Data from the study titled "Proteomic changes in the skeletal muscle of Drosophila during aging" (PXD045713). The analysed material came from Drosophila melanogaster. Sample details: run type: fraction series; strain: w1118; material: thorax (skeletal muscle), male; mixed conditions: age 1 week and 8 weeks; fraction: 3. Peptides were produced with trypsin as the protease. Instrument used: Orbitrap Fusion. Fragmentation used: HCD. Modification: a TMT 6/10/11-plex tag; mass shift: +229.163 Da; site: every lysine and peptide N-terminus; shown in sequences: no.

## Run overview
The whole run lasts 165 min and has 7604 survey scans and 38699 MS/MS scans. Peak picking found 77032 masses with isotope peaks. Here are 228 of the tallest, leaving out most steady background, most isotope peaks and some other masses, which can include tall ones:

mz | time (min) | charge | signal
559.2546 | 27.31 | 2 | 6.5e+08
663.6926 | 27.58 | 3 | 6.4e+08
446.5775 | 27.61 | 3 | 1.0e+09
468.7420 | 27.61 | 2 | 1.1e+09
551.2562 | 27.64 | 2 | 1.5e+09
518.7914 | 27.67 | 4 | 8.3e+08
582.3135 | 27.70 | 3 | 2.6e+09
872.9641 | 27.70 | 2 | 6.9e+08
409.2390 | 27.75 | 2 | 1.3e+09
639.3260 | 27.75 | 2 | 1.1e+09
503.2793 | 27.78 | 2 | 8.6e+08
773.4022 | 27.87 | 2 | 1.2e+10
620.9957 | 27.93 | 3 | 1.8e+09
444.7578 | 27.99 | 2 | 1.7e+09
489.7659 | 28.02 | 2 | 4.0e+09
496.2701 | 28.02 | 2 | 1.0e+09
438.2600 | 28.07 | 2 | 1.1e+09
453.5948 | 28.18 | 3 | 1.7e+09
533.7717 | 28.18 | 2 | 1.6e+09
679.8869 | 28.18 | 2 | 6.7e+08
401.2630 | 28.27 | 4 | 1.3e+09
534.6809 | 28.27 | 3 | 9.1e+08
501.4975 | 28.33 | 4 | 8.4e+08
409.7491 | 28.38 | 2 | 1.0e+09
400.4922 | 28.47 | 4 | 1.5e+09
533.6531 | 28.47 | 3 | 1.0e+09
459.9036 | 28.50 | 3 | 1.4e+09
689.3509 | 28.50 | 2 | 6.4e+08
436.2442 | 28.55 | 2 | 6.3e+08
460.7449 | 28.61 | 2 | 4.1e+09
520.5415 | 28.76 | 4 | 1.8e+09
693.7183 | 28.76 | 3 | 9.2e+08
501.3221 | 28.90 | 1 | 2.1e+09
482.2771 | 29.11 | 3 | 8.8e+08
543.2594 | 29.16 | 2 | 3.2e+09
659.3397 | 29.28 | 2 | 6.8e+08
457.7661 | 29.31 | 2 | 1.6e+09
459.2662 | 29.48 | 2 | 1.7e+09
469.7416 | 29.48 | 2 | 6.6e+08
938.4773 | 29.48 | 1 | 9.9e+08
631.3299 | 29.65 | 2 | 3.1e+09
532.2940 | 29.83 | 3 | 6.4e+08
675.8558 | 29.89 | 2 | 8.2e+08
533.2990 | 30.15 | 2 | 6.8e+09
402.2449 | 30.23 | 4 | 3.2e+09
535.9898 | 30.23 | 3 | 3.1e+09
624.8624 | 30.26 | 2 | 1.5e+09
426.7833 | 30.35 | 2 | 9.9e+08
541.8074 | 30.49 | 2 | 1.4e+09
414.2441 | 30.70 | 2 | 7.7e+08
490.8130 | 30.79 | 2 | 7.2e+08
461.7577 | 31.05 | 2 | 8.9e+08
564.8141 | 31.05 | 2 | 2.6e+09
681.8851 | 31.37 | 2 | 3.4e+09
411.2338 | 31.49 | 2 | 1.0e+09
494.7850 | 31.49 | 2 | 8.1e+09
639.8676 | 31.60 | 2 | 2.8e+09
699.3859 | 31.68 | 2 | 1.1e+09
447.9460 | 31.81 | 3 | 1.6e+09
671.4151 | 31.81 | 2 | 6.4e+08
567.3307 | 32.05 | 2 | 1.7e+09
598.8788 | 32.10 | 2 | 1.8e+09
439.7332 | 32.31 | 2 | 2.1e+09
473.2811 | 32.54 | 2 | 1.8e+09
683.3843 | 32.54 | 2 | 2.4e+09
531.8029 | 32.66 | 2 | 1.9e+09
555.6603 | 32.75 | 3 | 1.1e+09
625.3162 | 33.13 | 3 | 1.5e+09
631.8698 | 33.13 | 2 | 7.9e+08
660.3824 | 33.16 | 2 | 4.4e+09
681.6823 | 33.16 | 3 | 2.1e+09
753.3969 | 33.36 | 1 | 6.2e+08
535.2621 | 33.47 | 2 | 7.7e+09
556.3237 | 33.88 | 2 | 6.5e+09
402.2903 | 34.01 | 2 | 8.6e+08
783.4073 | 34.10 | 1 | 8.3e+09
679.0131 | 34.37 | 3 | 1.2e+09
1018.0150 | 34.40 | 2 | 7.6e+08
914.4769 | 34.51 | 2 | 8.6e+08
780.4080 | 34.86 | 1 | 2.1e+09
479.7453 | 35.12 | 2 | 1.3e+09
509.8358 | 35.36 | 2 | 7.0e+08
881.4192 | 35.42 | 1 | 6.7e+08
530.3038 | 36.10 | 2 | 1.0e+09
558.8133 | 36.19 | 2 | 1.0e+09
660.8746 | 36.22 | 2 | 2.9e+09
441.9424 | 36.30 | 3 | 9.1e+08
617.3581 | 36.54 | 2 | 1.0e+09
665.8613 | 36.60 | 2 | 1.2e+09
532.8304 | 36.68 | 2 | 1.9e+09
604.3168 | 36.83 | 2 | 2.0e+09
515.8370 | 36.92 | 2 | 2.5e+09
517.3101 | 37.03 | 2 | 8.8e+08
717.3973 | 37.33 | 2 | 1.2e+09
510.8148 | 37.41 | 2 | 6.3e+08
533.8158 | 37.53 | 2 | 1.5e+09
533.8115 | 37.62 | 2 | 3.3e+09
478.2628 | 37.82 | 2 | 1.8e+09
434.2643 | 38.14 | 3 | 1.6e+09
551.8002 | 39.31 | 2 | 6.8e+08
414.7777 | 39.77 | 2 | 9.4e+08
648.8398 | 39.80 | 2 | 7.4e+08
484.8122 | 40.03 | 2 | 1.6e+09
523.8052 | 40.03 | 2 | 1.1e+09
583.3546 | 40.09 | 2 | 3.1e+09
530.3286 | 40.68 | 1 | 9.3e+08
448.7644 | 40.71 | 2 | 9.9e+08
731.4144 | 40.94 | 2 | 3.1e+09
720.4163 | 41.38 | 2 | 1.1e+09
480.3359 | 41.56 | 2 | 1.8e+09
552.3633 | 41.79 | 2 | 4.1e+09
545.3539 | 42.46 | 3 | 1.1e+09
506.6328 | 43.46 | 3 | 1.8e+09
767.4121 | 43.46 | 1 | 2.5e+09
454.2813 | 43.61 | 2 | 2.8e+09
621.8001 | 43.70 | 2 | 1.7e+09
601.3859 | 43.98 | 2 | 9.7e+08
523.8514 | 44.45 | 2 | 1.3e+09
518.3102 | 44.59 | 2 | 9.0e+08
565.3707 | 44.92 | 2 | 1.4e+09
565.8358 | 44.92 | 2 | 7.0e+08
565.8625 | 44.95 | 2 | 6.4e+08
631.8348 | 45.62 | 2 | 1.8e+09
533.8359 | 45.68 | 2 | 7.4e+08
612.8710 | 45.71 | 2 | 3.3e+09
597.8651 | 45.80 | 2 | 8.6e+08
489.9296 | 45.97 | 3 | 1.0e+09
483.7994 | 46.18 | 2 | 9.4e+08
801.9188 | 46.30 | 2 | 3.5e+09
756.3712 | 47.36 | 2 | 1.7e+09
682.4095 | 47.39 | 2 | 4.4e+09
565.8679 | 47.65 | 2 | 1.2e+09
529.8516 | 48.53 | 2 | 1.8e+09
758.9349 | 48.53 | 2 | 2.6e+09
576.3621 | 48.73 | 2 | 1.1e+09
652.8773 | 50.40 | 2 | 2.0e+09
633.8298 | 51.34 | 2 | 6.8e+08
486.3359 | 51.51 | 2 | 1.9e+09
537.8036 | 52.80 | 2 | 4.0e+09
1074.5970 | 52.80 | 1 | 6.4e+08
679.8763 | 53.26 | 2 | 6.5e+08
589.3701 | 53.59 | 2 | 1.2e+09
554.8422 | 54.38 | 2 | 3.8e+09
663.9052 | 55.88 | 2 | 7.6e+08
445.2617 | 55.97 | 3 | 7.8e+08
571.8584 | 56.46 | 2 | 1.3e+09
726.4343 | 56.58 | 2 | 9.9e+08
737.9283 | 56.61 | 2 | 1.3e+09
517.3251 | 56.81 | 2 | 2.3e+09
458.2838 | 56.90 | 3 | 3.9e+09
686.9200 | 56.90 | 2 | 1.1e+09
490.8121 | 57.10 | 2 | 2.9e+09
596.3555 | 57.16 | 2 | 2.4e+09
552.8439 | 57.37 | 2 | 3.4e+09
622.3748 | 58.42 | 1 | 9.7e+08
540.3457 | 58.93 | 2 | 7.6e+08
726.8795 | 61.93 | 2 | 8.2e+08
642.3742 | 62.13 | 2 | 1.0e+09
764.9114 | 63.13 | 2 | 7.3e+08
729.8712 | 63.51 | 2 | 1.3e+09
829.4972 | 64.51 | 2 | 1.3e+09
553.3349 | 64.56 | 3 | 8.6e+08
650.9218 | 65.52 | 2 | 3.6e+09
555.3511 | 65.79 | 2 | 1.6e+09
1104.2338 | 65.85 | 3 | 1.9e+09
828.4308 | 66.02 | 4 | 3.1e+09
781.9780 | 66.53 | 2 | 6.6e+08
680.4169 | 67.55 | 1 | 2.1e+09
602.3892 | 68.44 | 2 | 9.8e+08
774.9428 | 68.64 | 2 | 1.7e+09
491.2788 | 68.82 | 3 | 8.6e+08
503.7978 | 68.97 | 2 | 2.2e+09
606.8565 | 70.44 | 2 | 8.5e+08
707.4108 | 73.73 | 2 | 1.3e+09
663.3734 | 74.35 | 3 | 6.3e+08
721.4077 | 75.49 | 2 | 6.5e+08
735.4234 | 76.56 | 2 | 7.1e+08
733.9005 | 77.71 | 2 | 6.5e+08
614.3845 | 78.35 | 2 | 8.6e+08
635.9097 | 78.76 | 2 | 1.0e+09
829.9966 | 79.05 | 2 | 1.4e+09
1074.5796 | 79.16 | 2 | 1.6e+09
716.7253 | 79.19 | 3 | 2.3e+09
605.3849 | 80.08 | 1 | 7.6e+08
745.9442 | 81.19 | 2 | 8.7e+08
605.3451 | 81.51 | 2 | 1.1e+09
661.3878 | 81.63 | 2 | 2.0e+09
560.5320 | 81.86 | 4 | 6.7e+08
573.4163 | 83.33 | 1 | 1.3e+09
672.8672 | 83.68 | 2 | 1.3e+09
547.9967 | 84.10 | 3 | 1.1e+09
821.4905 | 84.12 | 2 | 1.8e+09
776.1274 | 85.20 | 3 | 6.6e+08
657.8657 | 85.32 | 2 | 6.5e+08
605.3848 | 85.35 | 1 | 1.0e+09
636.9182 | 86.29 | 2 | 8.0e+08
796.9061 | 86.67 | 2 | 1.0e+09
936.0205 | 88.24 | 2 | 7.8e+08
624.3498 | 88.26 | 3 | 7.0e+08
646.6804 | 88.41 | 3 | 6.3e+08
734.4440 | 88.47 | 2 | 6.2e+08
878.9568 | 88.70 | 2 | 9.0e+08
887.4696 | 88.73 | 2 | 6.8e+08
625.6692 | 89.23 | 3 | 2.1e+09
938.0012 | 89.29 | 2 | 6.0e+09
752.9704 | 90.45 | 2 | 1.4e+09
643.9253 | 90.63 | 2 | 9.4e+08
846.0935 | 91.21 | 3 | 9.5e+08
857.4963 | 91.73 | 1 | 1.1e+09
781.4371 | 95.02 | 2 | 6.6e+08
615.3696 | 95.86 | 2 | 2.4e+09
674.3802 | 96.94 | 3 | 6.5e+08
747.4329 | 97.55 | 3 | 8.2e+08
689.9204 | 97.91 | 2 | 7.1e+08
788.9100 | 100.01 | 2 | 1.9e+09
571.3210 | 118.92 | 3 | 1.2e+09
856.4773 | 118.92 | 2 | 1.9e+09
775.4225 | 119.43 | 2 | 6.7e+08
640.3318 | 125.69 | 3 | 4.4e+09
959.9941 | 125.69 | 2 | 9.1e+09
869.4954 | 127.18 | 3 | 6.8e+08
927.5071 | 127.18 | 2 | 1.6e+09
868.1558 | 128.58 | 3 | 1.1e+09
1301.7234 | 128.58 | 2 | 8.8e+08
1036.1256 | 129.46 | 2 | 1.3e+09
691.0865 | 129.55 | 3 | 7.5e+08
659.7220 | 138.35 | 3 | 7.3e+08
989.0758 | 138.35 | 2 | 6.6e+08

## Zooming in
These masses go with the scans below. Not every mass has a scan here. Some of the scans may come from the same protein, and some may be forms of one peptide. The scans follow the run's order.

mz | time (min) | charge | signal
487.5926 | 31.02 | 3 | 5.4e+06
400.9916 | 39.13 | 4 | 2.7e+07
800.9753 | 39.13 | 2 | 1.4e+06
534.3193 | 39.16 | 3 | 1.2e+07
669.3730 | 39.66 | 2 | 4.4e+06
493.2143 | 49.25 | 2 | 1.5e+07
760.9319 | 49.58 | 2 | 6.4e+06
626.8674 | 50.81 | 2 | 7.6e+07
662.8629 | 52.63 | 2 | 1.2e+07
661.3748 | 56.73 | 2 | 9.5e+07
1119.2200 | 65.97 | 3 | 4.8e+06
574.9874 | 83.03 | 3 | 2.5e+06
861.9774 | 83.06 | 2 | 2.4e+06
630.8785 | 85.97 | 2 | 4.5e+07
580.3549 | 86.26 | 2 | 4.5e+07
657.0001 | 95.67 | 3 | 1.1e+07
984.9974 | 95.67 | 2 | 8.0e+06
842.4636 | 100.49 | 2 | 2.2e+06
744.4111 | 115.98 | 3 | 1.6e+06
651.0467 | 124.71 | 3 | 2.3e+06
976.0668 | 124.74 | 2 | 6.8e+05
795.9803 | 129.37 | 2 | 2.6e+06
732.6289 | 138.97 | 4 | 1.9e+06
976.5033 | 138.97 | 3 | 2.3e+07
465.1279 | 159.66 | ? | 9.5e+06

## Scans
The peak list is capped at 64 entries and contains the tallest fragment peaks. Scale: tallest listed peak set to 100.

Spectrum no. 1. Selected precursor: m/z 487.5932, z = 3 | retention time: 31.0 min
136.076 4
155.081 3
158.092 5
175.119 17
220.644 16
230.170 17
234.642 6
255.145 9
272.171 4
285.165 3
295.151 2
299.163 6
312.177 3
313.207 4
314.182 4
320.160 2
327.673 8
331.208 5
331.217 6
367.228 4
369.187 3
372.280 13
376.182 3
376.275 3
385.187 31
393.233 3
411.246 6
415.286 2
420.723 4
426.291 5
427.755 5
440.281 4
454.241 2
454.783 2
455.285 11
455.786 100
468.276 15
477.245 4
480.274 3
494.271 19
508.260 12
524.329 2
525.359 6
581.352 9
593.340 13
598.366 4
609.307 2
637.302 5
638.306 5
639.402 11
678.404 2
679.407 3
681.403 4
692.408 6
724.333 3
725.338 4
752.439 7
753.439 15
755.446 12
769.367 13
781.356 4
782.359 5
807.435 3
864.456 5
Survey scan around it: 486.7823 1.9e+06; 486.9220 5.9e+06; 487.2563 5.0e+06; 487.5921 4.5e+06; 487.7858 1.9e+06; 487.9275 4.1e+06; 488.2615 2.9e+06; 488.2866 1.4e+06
Candidates:
#1 THEGDVVYGVR, near certain, 99%
Protein: Serendipity locus protein delta (Sry-delta, P07664)
Peak labels: Y immonium 136.076, y1-NH3 158.092, y1 175.119, tag ion 230.170, b2++ 234.642, b3++ 299.163, y3-NH3 314.182, int. VYG 320.160, b4++ 327.673, y3 331.208, b1 331.217, b5-H2O++ 376.182, b5++ 385.187, a2 440.281, b2 468.276, y4-NH3 477.245, y4 494.271, y5 593.340, y6 692.408, b5 769.367, y7 807.435, y8 864.456

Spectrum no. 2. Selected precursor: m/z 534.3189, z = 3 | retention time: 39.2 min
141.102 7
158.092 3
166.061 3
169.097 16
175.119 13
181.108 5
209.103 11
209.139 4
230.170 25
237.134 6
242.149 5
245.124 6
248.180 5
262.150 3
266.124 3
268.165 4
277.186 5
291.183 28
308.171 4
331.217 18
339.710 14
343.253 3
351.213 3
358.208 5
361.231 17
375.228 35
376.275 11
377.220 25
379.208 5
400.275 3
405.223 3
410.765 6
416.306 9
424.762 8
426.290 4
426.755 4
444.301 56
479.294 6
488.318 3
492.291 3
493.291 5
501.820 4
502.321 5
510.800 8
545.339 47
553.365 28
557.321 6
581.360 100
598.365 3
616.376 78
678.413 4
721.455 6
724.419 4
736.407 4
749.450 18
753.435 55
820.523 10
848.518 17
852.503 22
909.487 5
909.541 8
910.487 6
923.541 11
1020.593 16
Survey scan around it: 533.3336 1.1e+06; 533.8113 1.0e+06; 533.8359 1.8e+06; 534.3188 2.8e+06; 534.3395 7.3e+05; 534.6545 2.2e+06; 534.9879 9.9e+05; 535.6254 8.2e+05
Candidates:
#1 TLHPAVHAGILSR, near certain, 99%
Protein: Bifunctional purine biosynthesis protein ATIC (BEST:GH11240, Q9VC18)
Peak labels: int. PA-CO 141.102, y1-NH3 158.092, int. PA 169.097, y1 175.119, int. HA-CO 181.108, int. HA 209.103, int. VH-CO 209.139, tag ion 230.170, int. VH 237.134, int. AGI 242.149, y2-NH3 245.124, y2 262.150, int. HAG 266.124, int. PAV 268.165, b3++ 291.183, int. AVH 308.171, b1 331.217, b4++ 339.710, y3-NH3 358.208, y7++ 377.220, int. AVHA 379.208, int. HPAV 405.223, a2 416.306, b6++ 424.762, b2-H2O 426.290, y8++ 426.755, b2 444.301, y4 488.318, b7++ 493.291, y10++ 510.800, y5 545.339, a3 553.365, b9++ 557.321, b3 581.360, y6-H2O 598.365, y6 616.376, b4 678.413, a5 721.455, y7-NH3 736.407, b5 749.450, y7 753.435, a6 820.523, b6 848.518, y8 852.503, y9 923.541, y10 1020.593

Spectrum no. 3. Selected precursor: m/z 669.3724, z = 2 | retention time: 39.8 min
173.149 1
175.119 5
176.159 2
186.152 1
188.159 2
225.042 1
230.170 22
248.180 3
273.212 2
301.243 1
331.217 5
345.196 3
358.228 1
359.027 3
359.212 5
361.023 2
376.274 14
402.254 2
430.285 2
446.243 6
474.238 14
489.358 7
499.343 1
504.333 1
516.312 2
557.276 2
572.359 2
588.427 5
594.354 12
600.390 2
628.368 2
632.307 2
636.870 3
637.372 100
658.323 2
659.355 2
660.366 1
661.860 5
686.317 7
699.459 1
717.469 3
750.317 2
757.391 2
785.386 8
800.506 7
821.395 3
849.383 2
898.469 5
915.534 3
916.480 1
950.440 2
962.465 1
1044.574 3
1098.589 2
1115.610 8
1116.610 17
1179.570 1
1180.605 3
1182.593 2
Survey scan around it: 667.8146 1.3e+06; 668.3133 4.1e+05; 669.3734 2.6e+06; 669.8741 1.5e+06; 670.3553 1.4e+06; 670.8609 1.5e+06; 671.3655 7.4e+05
Candidates:
#1 EDM[Oxidation]EVLK, near certain, 99%
Protein: 4-hydroxyphenylpyruvate dioxygenase (Hpd, Q9VPF3)
Peak labels: tag ion 230.170, a1 331.217, b1 359.212, y1 376.274, a2 446.243, b2 474.238, y2 489.358, b3-CH4SO 557.276, y3 588.427, prec-CH4SO++ 637.372, prec-H2O++ 660.366, b4-CH4SO 686.317, y4-H2O 699.459, y4 717.469, b4 750.317, b5-CH4SO 785.386, y5-CH4SO 800.506, b5 849.383, b6-CH4SO 898.469, y6-CH4SO 915.534, b6 962.465

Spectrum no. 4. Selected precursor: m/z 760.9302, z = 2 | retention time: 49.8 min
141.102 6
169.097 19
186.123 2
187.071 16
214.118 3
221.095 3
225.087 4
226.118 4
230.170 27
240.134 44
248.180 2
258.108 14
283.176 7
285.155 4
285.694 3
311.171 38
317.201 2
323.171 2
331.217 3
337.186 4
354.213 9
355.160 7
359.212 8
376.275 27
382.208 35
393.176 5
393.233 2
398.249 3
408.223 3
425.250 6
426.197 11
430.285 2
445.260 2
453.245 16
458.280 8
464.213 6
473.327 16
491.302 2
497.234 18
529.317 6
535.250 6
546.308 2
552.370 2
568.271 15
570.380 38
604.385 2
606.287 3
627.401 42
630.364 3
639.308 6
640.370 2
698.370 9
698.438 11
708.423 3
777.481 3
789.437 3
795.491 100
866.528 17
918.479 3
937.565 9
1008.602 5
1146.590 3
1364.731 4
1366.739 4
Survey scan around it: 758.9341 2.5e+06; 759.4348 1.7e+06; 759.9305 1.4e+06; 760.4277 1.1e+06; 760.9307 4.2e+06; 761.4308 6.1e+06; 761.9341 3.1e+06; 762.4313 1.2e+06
Candidates:
#1 SQTLEEIDK, toss-up, 40%
Protein: Supervillin, isoform AE (Svil, X2JAM4), if the peptide is right
Peak labels: tag ion 230.170, b1 317.201, y1 376.275, b2 445.260, y2 491.302, b3 546.308, y3 604.385

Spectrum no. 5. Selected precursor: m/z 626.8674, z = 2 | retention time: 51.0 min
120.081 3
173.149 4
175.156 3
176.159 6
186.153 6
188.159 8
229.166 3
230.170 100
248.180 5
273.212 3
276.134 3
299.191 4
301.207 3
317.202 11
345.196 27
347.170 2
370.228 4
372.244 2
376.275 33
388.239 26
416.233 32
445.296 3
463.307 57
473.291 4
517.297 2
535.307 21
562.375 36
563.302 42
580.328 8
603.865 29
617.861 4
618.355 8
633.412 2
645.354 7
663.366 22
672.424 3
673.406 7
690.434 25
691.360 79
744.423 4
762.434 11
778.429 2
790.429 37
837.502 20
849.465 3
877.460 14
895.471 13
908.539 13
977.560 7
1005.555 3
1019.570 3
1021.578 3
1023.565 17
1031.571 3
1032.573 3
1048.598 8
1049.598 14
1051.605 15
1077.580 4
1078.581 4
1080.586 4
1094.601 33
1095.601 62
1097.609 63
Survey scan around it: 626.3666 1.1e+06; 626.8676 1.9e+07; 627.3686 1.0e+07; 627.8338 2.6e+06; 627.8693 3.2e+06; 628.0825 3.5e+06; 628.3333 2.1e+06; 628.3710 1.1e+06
Candidates:
#1 DAFGSLGK, very likely, 95%
Protein: Phenoloxidase-activating factor 2 (Sph242, Q95RS6)
Peak labels: F immonium 120.081, tag ion 230.170, int. AFG 276.134, a1 317.202, b1 345.196, y1 376.275, a2 388.239, b2 416.233, a3 535.307, b3 563.302, prec-H2O++ 617.861, prec-NH3++ 618.355, y4 633.412, y5-H2O 672.424, y5-NH3 673.406, y5 690.434, y6 837.502, a7 849.465, b7 877.460, y7 908.539

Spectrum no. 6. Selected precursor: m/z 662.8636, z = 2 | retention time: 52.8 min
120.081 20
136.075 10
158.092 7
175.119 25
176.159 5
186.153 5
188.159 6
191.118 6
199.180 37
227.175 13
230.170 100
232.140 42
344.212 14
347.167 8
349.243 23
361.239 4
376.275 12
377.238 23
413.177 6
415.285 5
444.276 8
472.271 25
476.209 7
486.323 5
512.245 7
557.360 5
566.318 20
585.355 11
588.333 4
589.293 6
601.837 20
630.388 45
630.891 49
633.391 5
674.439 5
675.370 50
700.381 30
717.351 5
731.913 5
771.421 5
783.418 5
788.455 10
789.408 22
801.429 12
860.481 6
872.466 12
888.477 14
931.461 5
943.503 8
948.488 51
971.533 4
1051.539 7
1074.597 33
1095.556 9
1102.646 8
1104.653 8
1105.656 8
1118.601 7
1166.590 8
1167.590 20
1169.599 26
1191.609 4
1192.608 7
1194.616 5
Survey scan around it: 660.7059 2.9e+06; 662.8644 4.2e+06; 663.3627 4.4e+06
Candidates:
#1 FPNSNVYVR, near certain, 99%
Protein: RE74917p (tobi, Q9VBR6)
Peak labels: F immonium 120.081, Y immonium 136.075, y1-NH3 158.092, y1 175.119, tag ion 230.170, a1 349.243, b1 377.238, int. PNSN 413.177, int. PNSNV 512.245, b3 588.333, b4 675.370, b5 789.408, a6 860.481, b6 888.477, y8-NH3 931.461, y8 948.488, b7 1051.539

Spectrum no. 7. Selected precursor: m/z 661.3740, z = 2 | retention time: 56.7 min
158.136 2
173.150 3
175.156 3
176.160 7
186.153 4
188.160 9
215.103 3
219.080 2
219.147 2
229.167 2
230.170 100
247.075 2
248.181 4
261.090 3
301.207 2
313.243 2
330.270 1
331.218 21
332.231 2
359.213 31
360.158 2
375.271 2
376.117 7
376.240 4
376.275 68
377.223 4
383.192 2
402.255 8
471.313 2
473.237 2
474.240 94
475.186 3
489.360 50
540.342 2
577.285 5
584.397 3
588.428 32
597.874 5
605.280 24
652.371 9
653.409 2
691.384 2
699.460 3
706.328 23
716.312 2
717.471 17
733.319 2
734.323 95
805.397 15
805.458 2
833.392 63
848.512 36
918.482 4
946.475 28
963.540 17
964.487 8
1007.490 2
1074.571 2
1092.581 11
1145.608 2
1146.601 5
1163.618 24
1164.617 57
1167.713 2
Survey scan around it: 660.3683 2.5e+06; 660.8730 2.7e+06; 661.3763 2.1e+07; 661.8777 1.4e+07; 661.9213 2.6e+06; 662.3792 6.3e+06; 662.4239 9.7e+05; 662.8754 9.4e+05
Against scan 3, this peptide measures about 16.00 Da lighter. Shared peaks include that scan's b1, b2, y1, y2, y3 and y4. Shifted by that mass: scan 3's b4 to 734.323, b5 to 833.392, b6 to 946.475.
Candidates:
#1 EDMEVLK, near certain, 99%
Protein: 4-hydroxyphenylpyruvate dioxygenase (Hpd, Q9VPF3)
Peak labels: int. DM-CO 219.080, tag ion 230.170, int. DM 247.075, int. ME 261.090, a1 331.218, b1 359.213, int. MEV 360.158, int. DME 376.117, y1 376.275, b2 474.240, int. DMEV 475.186, y2 489.360, a3 577.285, y3 588.428, b3 605.280, prec-H2O++ 652.371, y4-H2O 699.460, a4 706.328, b4-H2O 716.312, y4 717.471, b4 734.323, a5 805.397, b5 833.392, y5 848.512, a6 918.482, b6 946.475, y6 963.540

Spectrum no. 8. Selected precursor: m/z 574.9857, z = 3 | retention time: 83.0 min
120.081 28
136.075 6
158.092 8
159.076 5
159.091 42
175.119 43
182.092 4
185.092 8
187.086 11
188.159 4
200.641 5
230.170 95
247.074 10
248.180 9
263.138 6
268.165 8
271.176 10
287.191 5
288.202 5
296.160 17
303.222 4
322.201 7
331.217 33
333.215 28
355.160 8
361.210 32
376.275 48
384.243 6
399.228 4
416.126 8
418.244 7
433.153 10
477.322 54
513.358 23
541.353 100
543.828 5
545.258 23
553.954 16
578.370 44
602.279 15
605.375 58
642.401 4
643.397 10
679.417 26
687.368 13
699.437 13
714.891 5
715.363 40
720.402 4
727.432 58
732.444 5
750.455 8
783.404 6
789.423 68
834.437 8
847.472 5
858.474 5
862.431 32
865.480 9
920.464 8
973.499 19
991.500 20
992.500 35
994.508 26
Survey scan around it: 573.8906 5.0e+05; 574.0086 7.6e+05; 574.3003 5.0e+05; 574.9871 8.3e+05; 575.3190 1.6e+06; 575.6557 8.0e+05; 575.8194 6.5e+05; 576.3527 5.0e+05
Candidates:
#1 TPIWMDATTTK, near certain, 99%
Protein: Xylulose kinase (Dmel\CG3534, Q9VEQ0)
Peak labels: W immonium 159.091, tag ion 230.170, a1 303.222, b1 331.217, y1 376.275, int. WMD 433.153, y2 477.322, a3 513.358, b3 541.353, y3 578.370, y4 679.417, a4 699.437, b4 727.432, y5-H2O 732.444, y5 750.455, y6-H2O 847.472, b5 858.474, y6 865.480, b6 973.499

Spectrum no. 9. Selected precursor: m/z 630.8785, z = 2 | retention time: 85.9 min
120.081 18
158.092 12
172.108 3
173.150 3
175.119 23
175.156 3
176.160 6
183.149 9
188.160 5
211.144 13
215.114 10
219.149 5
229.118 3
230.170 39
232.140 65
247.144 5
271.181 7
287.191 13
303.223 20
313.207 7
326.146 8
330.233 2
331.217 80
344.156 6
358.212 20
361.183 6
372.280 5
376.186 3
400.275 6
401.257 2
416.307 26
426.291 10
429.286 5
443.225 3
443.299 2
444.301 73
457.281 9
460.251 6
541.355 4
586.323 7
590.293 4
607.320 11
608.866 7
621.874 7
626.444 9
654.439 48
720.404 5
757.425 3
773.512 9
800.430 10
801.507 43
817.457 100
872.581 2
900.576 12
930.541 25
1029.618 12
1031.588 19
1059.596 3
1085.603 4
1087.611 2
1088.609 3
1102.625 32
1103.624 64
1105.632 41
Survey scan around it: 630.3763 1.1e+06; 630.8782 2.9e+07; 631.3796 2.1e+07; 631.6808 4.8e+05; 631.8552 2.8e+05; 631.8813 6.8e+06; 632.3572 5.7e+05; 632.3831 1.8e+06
Candidates:
#1 TIPIFVEGR, near certain, 99%
Protein: Starvin, isoform E (stv, A8JNS4)
Peak labels: F immonium 120.081, y1-NH3 158.092, y1 175.119, int. IP-CO 183.149, int. IP 211.144, y2-NH3 215.114, int. FV-CO 219.149, int. VE 229.118, tag ion 230.170, y2 232.140, int. FV 247.144, a1 303.223, b1 331.217, y3-NH3 344.156, int. PIF 358.212, y3 361.183, int. FVE 376.186, a2 416.307, b2-H2O 426.291, y4-NH3 443.225, b2 444.301, int. PIFV 457.281, y4 460.251, b3 541.355, int. PIFVE 586.323, y5-NH3 590.293, y5 607.320, prec-H2O++ 621.874, a4 626.444, b4 654.439, y6 720.404, a5 773.512, y7-NH3 800.430, b5 801.507, y7 817.457, a6 872.581, b6 900.576, y8 930.541, b7 1029.618

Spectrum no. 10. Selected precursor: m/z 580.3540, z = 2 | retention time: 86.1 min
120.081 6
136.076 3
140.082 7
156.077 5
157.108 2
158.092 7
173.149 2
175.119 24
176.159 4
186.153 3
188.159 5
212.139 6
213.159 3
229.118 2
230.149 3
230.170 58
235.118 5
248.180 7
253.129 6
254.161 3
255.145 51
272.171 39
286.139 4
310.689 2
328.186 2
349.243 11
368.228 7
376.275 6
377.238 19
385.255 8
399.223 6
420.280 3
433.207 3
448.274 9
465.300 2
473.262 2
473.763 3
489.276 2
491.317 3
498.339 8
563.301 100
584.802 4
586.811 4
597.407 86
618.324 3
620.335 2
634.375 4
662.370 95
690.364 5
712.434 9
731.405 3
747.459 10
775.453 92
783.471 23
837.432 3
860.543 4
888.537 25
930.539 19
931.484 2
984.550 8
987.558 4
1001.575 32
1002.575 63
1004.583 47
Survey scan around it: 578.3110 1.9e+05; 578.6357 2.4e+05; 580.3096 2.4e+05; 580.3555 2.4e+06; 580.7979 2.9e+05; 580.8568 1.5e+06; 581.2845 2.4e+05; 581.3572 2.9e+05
Candidates:
#1 FADVIIPR, near certain, 99%
Protein: Uridine-cytidine kinase (Uck, Q9VC99)
Peak labels: F immonium 120.081, y1-H2O 157.108, y1-NH3 158.092, y1 175.119, int. VI 213.159, tag ion 230.170, y2-H2O 254.161, y2-NH3 255.145, y2 272.171, int. ADV 286.139, int. DVI 328.186, a1 349.243, y3-NH3 368.228, b1 377.238, y3 385.255, int. ADVI 399.223, a2 420.280, b2 448.274, y4 498.339, b3 563.301, y5 597.407, a4 634.375, b4 662.370, y6 712.434, a5 747.459, b5 775.453, y7 783.471, a6 860.543, b6 888.537

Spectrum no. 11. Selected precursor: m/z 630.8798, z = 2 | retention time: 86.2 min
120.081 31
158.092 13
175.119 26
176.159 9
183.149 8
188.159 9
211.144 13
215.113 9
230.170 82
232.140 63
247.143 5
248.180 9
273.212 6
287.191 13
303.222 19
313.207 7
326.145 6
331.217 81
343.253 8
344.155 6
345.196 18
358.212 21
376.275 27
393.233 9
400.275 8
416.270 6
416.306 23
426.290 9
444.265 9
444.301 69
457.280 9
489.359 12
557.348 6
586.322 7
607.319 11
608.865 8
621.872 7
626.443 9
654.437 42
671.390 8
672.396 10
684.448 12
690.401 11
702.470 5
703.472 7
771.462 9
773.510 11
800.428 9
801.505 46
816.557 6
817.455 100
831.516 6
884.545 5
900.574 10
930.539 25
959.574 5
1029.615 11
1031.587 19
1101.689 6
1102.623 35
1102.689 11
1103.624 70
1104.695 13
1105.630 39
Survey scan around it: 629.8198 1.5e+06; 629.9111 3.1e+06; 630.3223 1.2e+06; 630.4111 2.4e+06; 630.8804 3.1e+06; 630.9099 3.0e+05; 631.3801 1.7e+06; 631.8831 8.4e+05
The same precursor as scan 9 and at about the same time. The peaks in common include that scan's b5, b6, b7, y1, y2, y5, y7 and y8.
Candidates:
#1 TIPIFVEGR, near certain, 99%
Protein: Starvin, isoform E (stv, A8JNS4)
Peak labels: F immonium 120.081, y1-NH3 158.092, y1 175.119, int. IP-CO 183.149, int. IP 211.144, y2-NH3 215.113, tag ion 230.170, y2 232.140, int. FV 247.143, a1 303.222, b1 331.217, y3-NH3 344.155, int. PIF 358.212, a2 416.306, b2-H2O 426.290, b2 444.301, int. PIFV 457.280, int. PIFVE 586.322, y5 607.319, prec-H2O++ 621.872, a4 626.443, b4 654.437, a5 773.510, y7-NH3 800.428, b5 801.505, y7 817.455, b6 900.574, y8 930.539, b7 1029.615

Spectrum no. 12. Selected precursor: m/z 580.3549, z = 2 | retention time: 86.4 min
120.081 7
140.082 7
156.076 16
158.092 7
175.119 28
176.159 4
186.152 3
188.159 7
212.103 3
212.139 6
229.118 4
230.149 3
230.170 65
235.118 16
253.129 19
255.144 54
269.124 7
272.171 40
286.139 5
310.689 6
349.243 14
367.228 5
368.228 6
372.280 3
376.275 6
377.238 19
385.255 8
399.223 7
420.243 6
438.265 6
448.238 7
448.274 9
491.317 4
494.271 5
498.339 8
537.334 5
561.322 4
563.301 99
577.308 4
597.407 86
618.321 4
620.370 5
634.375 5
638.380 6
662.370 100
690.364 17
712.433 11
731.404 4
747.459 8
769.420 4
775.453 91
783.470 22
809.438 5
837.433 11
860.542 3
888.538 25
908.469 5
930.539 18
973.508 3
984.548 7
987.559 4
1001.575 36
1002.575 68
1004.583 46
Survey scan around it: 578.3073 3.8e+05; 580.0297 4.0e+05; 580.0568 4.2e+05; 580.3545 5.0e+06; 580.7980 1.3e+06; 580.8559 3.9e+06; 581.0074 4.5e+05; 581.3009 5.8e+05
The same precursor as scan 10 and at about the same time. Shared peaks include that scan's b6, y1, y2, y3, y4, y5, y6 and y7.
Candidates:
#1 FADVIIPR, near certain, 99%
Protein: Uridine-cytidine kinase (Uck, Q9VC99)
Peak labels: F immonium 120.081, y1-NH3 158.092, y1 175.119, tag ion 230.170, y2-NH3 255.144, y2 272.171, int. ADV 286.139, a1 349.243, y3-NH3 368.228, b1 377.238, y3 385.255, int. ADVI 399.223, b2 448.274, y4 498.339, b3 563.301, y5 597.407, a4 634.375, b4 662.370, y6 712.433, a5 747.459, b5 775.453, y7 783.470, a6 860.542, b6 888.538

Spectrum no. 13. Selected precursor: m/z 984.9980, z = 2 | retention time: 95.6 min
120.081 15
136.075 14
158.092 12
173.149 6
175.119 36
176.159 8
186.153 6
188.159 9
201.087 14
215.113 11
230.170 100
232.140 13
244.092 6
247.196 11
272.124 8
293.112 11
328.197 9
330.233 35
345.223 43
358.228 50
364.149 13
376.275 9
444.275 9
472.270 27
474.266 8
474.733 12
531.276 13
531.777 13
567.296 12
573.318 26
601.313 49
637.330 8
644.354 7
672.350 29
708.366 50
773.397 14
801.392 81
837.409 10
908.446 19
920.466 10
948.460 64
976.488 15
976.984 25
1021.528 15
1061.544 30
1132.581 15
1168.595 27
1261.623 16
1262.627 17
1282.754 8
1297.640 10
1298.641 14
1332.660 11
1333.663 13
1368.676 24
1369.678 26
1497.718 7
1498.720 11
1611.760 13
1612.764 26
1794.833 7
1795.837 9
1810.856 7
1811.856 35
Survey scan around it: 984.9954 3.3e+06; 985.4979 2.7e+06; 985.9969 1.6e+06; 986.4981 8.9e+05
Candidates:
#1 QNEAEFLAEAYEIGR, near certain, 99%
Protein: P-type Ca(2+) transporter (SPoCk, M9PG15)
Peak labels: F immonium 120.081, Y immonium 136.075, y1-NH3 158.092, y1 175.119, int. EA 201.087, y2-NH3 215.113, tag ion 230.170, y2 232.140, int. NE 244.092, int. AEA 272.124, int. YE 293.112, y3-NH3 328.197, a1 330.233, y3 345.223, b1 358.228, int. EAY 364.149, a2 444.275, b2 472.270, y4 474.266, a3 573.318, b3 601.313, y5 637.330, a4 644.354, b4 672.350, y6 708.366, a5 773.397, b5 801.392, y7 837.409, y8 908.446, a6 920.466, b6 948.460, prec-NH3++ 976.488, prec-NH3++ isotope 976.984, y9 1021.528, b7 1061.544, b8 1132.581, y10 1168.595, b9 1261.623, b9 isotope 1262.627, y11 1297.640, y11 isotope 1298.641, b10 1332.660, b10 isotope 1333.663, y12 1368.676, y12 isotope 1369.678, y13 1497.718, y13 isotope 1498.720, y14 1611.760

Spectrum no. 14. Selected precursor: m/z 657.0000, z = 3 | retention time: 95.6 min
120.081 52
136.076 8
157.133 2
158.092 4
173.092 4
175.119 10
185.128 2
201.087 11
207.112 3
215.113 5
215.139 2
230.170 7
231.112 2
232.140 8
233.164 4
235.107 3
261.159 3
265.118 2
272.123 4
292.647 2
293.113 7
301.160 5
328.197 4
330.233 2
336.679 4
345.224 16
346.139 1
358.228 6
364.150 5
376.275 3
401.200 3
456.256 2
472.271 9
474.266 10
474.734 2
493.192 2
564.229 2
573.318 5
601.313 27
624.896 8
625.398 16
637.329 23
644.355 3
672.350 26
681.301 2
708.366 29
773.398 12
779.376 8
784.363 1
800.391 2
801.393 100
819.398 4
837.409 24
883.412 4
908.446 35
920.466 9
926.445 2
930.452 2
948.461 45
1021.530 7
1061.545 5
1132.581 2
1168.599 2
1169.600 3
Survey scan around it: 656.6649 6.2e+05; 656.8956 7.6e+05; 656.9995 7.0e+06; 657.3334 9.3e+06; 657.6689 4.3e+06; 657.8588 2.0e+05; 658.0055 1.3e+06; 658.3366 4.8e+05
The same neutral mass as scan 13, at another charge and at about the same time. The peaks in common include that scan's y3, y4, y5, y6, y7, y8, y9 and y10.
Candidates:
#1 QNEAEFLAEAYEIGR, near certain, 99%
Protein: P-type Ca(2+) transporter (SPoCk, M9PG15)
Peak labels: F immonium 120.081, Y immonium 136.076, int. LA-CO 157.133, y1-NH3 158.092, int. EA-CO 173.092, y1 175.119, int. LA 185.128, int. EA 201.087, int. AY-CO 207.112, y2-NH3 215.113, tag ion 230.170, y2 232.140, int. FL-CO 233.164, int. AY 235.107, int. FL 261.159, int. YE-CO 265.118, int. AEA 272.123, int. YE 293.113, y3-NH3 328.197, a1 330.233, y3 345.224, int. EAY-H2O 346.139, b1 358.228, int. EAY 364.150, y4-H2O 456.256, b2 472.271, y4 474.266, int. EAYE 493.192, a3 573.318, b3 601.313, y5 637.329, a4 644.355, b4 672.350, y6 708.366, a5 773.398, b5-NH3 784.363, b5 801.393, y7-H2O 819.398, y7 837.409, y8 908.446, a6 920.466, b6-H2O 930.452, b6 948.461, y9 1021.530, b7 1061.545, b8 1132.581, y10 1168.599

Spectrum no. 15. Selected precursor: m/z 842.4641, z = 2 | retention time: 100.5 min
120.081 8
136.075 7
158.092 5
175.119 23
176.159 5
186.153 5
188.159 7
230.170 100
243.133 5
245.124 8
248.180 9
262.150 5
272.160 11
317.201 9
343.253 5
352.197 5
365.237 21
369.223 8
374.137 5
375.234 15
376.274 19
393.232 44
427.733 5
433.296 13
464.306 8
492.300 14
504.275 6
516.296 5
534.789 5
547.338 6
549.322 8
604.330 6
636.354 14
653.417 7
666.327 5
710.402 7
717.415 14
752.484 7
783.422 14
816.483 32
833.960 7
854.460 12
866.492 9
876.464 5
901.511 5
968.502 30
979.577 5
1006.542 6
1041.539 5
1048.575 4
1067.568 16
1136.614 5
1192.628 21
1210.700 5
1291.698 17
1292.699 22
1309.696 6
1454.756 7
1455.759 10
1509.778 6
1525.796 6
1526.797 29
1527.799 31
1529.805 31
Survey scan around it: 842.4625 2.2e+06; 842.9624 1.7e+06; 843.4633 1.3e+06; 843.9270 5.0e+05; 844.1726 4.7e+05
Candidates:
#1 YVGSFANVIEISR, near certain, 99%
Protein: Supervillin, isoform AE (Svil, X2JAM4)
Peak labels: F immonium 120.081, Y immonium 136.075, y1-NH3 158.092, y1 175.119, tag ion 230.170, y2-NH3 245.124, y2 262.150, a1 365.237, y3 375.234, b1 393.232, a2 464.306, b2 492.300, y4 504.275, b3 549.322, b4 636.354, b5 783.422, b6 854.460, y8 901.511, b7 968.502, y9 1048.575, b8 1067.568, y11 1192.628, y12 1291.698, y12 isotope 1292.699, b10 1309.696

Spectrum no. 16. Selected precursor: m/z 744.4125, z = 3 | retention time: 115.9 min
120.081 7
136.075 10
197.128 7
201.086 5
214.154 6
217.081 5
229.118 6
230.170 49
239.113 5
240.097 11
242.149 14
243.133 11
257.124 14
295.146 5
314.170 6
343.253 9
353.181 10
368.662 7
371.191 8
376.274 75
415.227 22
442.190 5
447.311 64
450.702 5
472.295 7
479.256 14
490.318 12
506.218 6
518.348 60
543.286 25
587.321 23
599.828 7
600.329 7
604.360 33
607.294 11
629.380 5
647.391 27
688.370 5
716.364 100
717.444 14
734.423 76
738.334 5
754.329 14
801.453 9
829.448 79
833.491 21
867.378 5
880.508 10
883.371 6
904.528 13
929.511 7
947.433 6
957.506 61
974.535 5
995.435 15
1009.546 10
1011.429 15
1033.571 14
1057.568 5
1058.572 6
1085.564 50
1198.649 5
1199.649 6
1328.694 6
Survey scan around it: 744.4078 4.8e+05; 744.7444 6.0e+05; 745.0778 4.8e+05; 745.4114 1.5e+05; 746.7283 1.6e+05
Candidates:
#1 LEDELQQIEAVSEAAK, near certain, 99%
Protein: Supervillin, isoform AE (Svil, X2JAM4)
Peak labels: int. EA 201.086, int. LQ-CO 214.154, int. SE 217.081, tag ion 230.170, int. LQ 242.149, int. EL 243.133, int. QQ 257.124, int. IEA 314.170, b1 343.253, int. ELQ-H2O 353.181, int. ELQ 371.191, y1 376.274, y2 447.311, b2 472.295, y3 518.348, b3 587.321, y4-H2O 629.380, y4 647.391, a4 688.370, b4 716.364, y5 734.423, a5 801.453, b5 829.448, y6 833.491, y7 904.528, a6 929.511, b6 957.506, y8 1033.571, a7 1057.568, a7 isotope 1058.572, b7 1085.564, b8 1198.649, b8 isotope 1199.649

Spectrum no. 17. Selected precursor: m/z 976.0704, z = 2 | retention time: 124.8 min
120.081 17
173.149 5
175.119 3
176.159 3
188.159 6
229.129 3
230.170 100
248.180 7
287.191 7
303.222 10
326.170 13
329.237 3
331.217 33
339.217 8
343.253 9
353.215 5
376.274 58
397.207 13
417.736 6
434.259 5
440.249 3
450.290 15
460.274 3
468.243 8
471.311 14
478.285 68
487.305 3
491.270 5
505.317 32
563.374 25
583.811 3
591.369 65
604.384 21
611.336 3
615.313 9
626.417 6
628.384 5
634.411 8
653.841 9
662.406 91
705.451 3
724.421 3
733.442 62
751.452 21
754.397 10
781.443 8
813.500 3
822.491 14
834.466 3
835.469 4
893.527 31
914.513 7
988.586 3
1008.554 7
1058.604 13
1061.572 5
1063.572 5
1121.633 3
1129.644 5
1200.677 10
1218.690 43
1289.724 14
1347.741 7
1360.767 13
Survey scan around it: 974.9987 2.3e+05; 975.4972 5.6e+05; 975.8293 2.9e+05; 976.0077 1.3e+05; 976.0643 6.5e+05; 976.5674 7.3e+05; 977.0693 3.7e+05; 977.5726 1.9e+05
Candidates:
#1 TFIAAPLDAAFVEK, near certain, 99%
Protein: U6 snRNA phosphodiesterase 1 (CG16790, Q9VHB3)
Peak labels: F immonium 120.081, tag ion 230.170, a1 303.222, int. PLD 326.170, b1 331.217, int. IAAP 353.215, y1 376.274, int. APLD 397.207, a2 450.290, b2-H2O 460.274, int. PLDAA 468.243, b2 478.285, y2-H2O 487.305, y2 505.317, a3 563.374, b3 591.369, y3 604.384, int. PLDAAF 615.313, a4 634.411, b4 662.406, a5 705.451, b5 733.442, y4 751.452, y5 822.491, y6 893.527, y7 1008.554, b8 1058.604, y8 1121.633, b9 1129.644, b10 1200.677, y9 1218.690, y10 1289.724, b11 1347.741, y11 1360.767

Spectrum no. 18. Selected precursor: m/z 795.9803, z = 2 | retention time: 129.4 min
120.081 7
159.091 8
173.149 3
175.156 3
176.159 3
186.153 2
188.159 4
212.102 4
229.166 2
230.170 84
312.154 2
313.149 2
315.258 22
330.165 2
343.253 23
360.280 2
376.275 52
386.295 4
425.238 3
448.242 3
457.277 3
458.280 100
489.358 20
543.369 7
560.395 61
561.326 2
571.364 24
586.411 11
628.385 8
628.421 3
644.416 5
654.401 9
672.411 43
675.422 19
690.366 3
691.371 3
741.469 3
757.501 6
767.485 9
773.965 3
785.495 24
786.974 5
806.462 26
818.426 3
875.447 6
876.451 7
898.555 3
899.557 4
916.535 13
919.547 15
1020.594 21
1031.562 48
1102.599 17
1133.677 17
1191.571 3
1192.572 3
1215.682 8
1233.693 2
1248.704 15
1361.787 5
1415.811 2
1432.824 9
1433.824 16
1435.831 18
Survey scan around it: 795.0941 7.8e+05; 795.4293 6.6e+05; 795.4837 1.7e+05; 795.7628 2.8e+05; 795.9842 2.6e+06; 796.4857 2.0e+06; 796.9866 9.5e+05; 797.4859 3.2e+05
Candidates:
#1 IDITIMDALK, near certain, 99%
Protein: threonine--tRNA ligase (ThrRS, Q8IGC5)
Peak labels: tag ion 230.170, int. DIT-H2O 312.154, a1 315.258, int. DIT 330.165, b1 343.253, y1 376.275, b2 458.280, y2 489.358, a3 543.369, y3 560.395, b3 571.364, a4 644.416, b4-H2O 654.401, b4 672.411, y4 675.422, a5 757.501, b5-H2O 767.485, b5 785.495, prec-H2O++ 786.974, y5 806.462, b6 916.535, y6 919.547, y7 1020.594, b7 1031.562, b8 1102.599, y8 1133.677, b9 1215.682, y9 1248.704
Further peaks fit a co-eluting peptide: MSIEQGWEFFPNTPIK (3+), giving b2 448.242, b3 561.326, y3 586.411, b4 690.366, b5 818.426, b6 875.447, y6 898.555

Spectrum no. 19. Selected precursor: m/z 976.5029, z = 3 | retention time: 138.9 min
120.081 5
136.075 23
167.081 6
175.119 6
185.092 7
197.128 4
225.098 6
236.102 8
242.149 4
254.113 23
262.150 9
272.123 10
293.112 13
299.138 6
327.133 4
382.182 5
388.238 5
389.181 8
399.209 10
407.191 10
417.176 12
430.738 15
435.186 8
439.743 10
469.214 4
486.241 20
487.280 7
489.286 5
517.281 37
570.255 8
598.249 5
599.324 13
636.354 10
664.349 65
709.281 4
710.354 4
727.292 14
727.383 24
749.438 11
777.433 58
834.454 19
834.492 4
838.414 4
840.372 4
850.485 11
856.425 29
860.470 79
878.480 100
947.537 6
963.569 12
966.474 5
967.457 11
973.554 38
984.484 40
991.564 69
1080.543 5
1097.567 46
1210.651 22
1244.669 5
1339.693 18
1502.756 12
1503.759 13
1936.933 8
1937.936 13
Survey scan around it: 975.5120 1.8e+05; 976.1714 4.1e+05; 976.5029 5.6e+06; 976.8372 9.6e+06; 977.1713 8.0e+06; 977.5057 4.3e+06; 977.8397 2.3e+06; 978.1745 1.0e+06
Candidates:
#1 GTEFLTIPSSYYEILQEQLSHSR, near certain, 99%
Protein: 4-hydroxyphenylpyruvate dioxygenase (Hpd, Q9VPF3)
Peak labels: F immonium 120.081, Y immonium 136.075, int. PS-H2O 167.081, y1 175.119, int. PS 185.092, int. SH 225.098, int. LQ 242.149, int. PSS-H2O 254.113, y2 262.150, int. PSS 272.123, int. YE 293.112, int. YY-CO 299.138, int. YY 327.133, y3-NH3 382.182, b2 388.238, y3 399.209, int. PSSY 435.186, y4-NH3 469.214, y4 486.241, a3 489.286, b3 517.281, int. PSSYY 598.249, y5 599.324, a4 636.354, b4 664.349, y6-NH3 710.354, int. PSSYYE 727.292, y6 727.383, a5 749.438, b5 777.433, y7-H2O 838.414, a6 850.485, y7 856.425, b6-H2O 860.470, b6 878.480, a7 963.569, y8-H2O 966.474, y8-NH3 967.457, b7-H2O 973.554, y8 984.484, b7 991.564, y9-NH3 1080.543, y9 1097.567, y10 1210.651, b10-H2O 1244.669, y11 1339.693, y12 1502.756, y12 isotope 1503.759, y16 1936.933, y16 isotope 1937.936

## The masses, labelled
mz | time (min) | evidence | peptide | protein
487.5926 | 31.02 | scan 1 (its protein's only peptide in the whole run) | THEGDVVYGVR | Sry-delta (rests on one peptide)
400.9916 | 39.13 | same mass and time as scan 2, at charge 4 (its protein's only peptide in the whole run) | TLHPAVHAGILSR | Bifunctional purine biosynthesis protein ATIC (Q9VC18) (rests on one peptide)
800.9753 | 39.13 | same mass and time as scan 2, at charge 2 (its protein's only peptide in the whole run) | TLHPAVHAGILSR | Bifunctional purine biosynthesis protein ATIC (Q9VC18) (rests on one peptide)
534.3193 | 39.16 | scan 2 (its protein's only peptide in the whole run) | TLHPAVHAGILSR | Bifunctional purine biosynthesis protein ATIC (Q9VC18) (rests on one peptide)
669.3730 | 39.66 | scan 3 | EDM[Oxidation]EVLK | Hpd
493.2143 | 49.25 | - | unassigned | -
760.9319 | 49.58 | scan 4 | SQTLEEIDK (only a guess) | Svil, if the peptide is right
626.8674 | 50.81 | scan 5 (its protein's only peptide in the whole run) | DAFGSLGK | Sph242 (rests on one peptide)
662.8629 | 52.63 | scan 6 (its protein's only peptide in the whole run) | FPNSNVYVR | tobi (rests on one peptide)
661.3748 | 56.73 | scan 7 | EDMEVLK | Hpd
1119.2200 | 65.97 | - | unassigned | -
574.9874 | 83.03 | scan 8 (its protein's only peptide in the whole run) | TPIWMDATTTK | Xylulose kinase (Q9VEQ0) (rests on one peptide)
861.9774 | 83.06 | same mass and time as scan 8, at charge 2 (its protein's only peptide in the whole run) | TPIWMDATTTK | Xylulose kinase (Q9VEQ0) (rests on one peptide)
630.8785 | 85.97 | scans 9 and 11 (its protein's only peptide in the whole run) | TIPIFVEGR | stv (rests on one peptide)
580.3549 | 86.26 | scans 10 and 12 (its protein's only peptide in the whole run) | FADVIIPR | Uck (rests on one peptide)
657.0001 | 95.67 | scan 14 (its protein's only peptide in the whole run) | QNEAEFLAEAYEIGR | SPoCk (rests on one peptide)
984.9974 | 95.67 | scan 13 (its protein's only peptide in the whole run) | QNEAEFLAEAYEIGR | SPoCk (rests on one peptide)
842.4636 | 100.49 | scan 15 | YVGSFANVIEISR | Svil
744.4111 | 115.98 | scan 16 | LEDELQQIEAVSEAAK | Svil
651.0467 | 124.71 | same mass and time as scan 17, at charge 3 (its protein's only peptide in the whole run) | TFIAAPLDAAFVEK | CG16790 (rests on one peptide)
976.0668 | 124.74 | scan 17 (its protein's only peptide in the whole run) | TFIAAPLDAAFVEK | CG16790 (rests on one peptide)
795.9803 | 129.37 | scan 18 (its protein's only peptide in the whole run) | IDITIMDALK | ThrRS (rests on one peptide)
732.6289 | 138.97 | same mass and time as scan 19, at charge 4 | GTEFLTIPSSYYEILQEQLSHSR | Hpd
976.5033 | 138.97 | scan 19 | GTEFLTIPSSYYEILQEQLSHSR | Hpd
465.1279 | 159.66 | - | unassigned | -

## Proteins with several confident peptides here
- Scans 3, 7 and 19: 2 peptides of 4-hydroxyphenylpyruvate dioxygenase (Hpd, Q9VPF3). These scans cover residues 284-306 and 311-317 of its 380 residues.
- Scans 15 and 16: 2 peptides of Supervillin, isoform AE (Svil, X2JAM4). These scans cover residues 963-978 and 3774-3786 of its 4526 residues. Scan 4 may belong here too.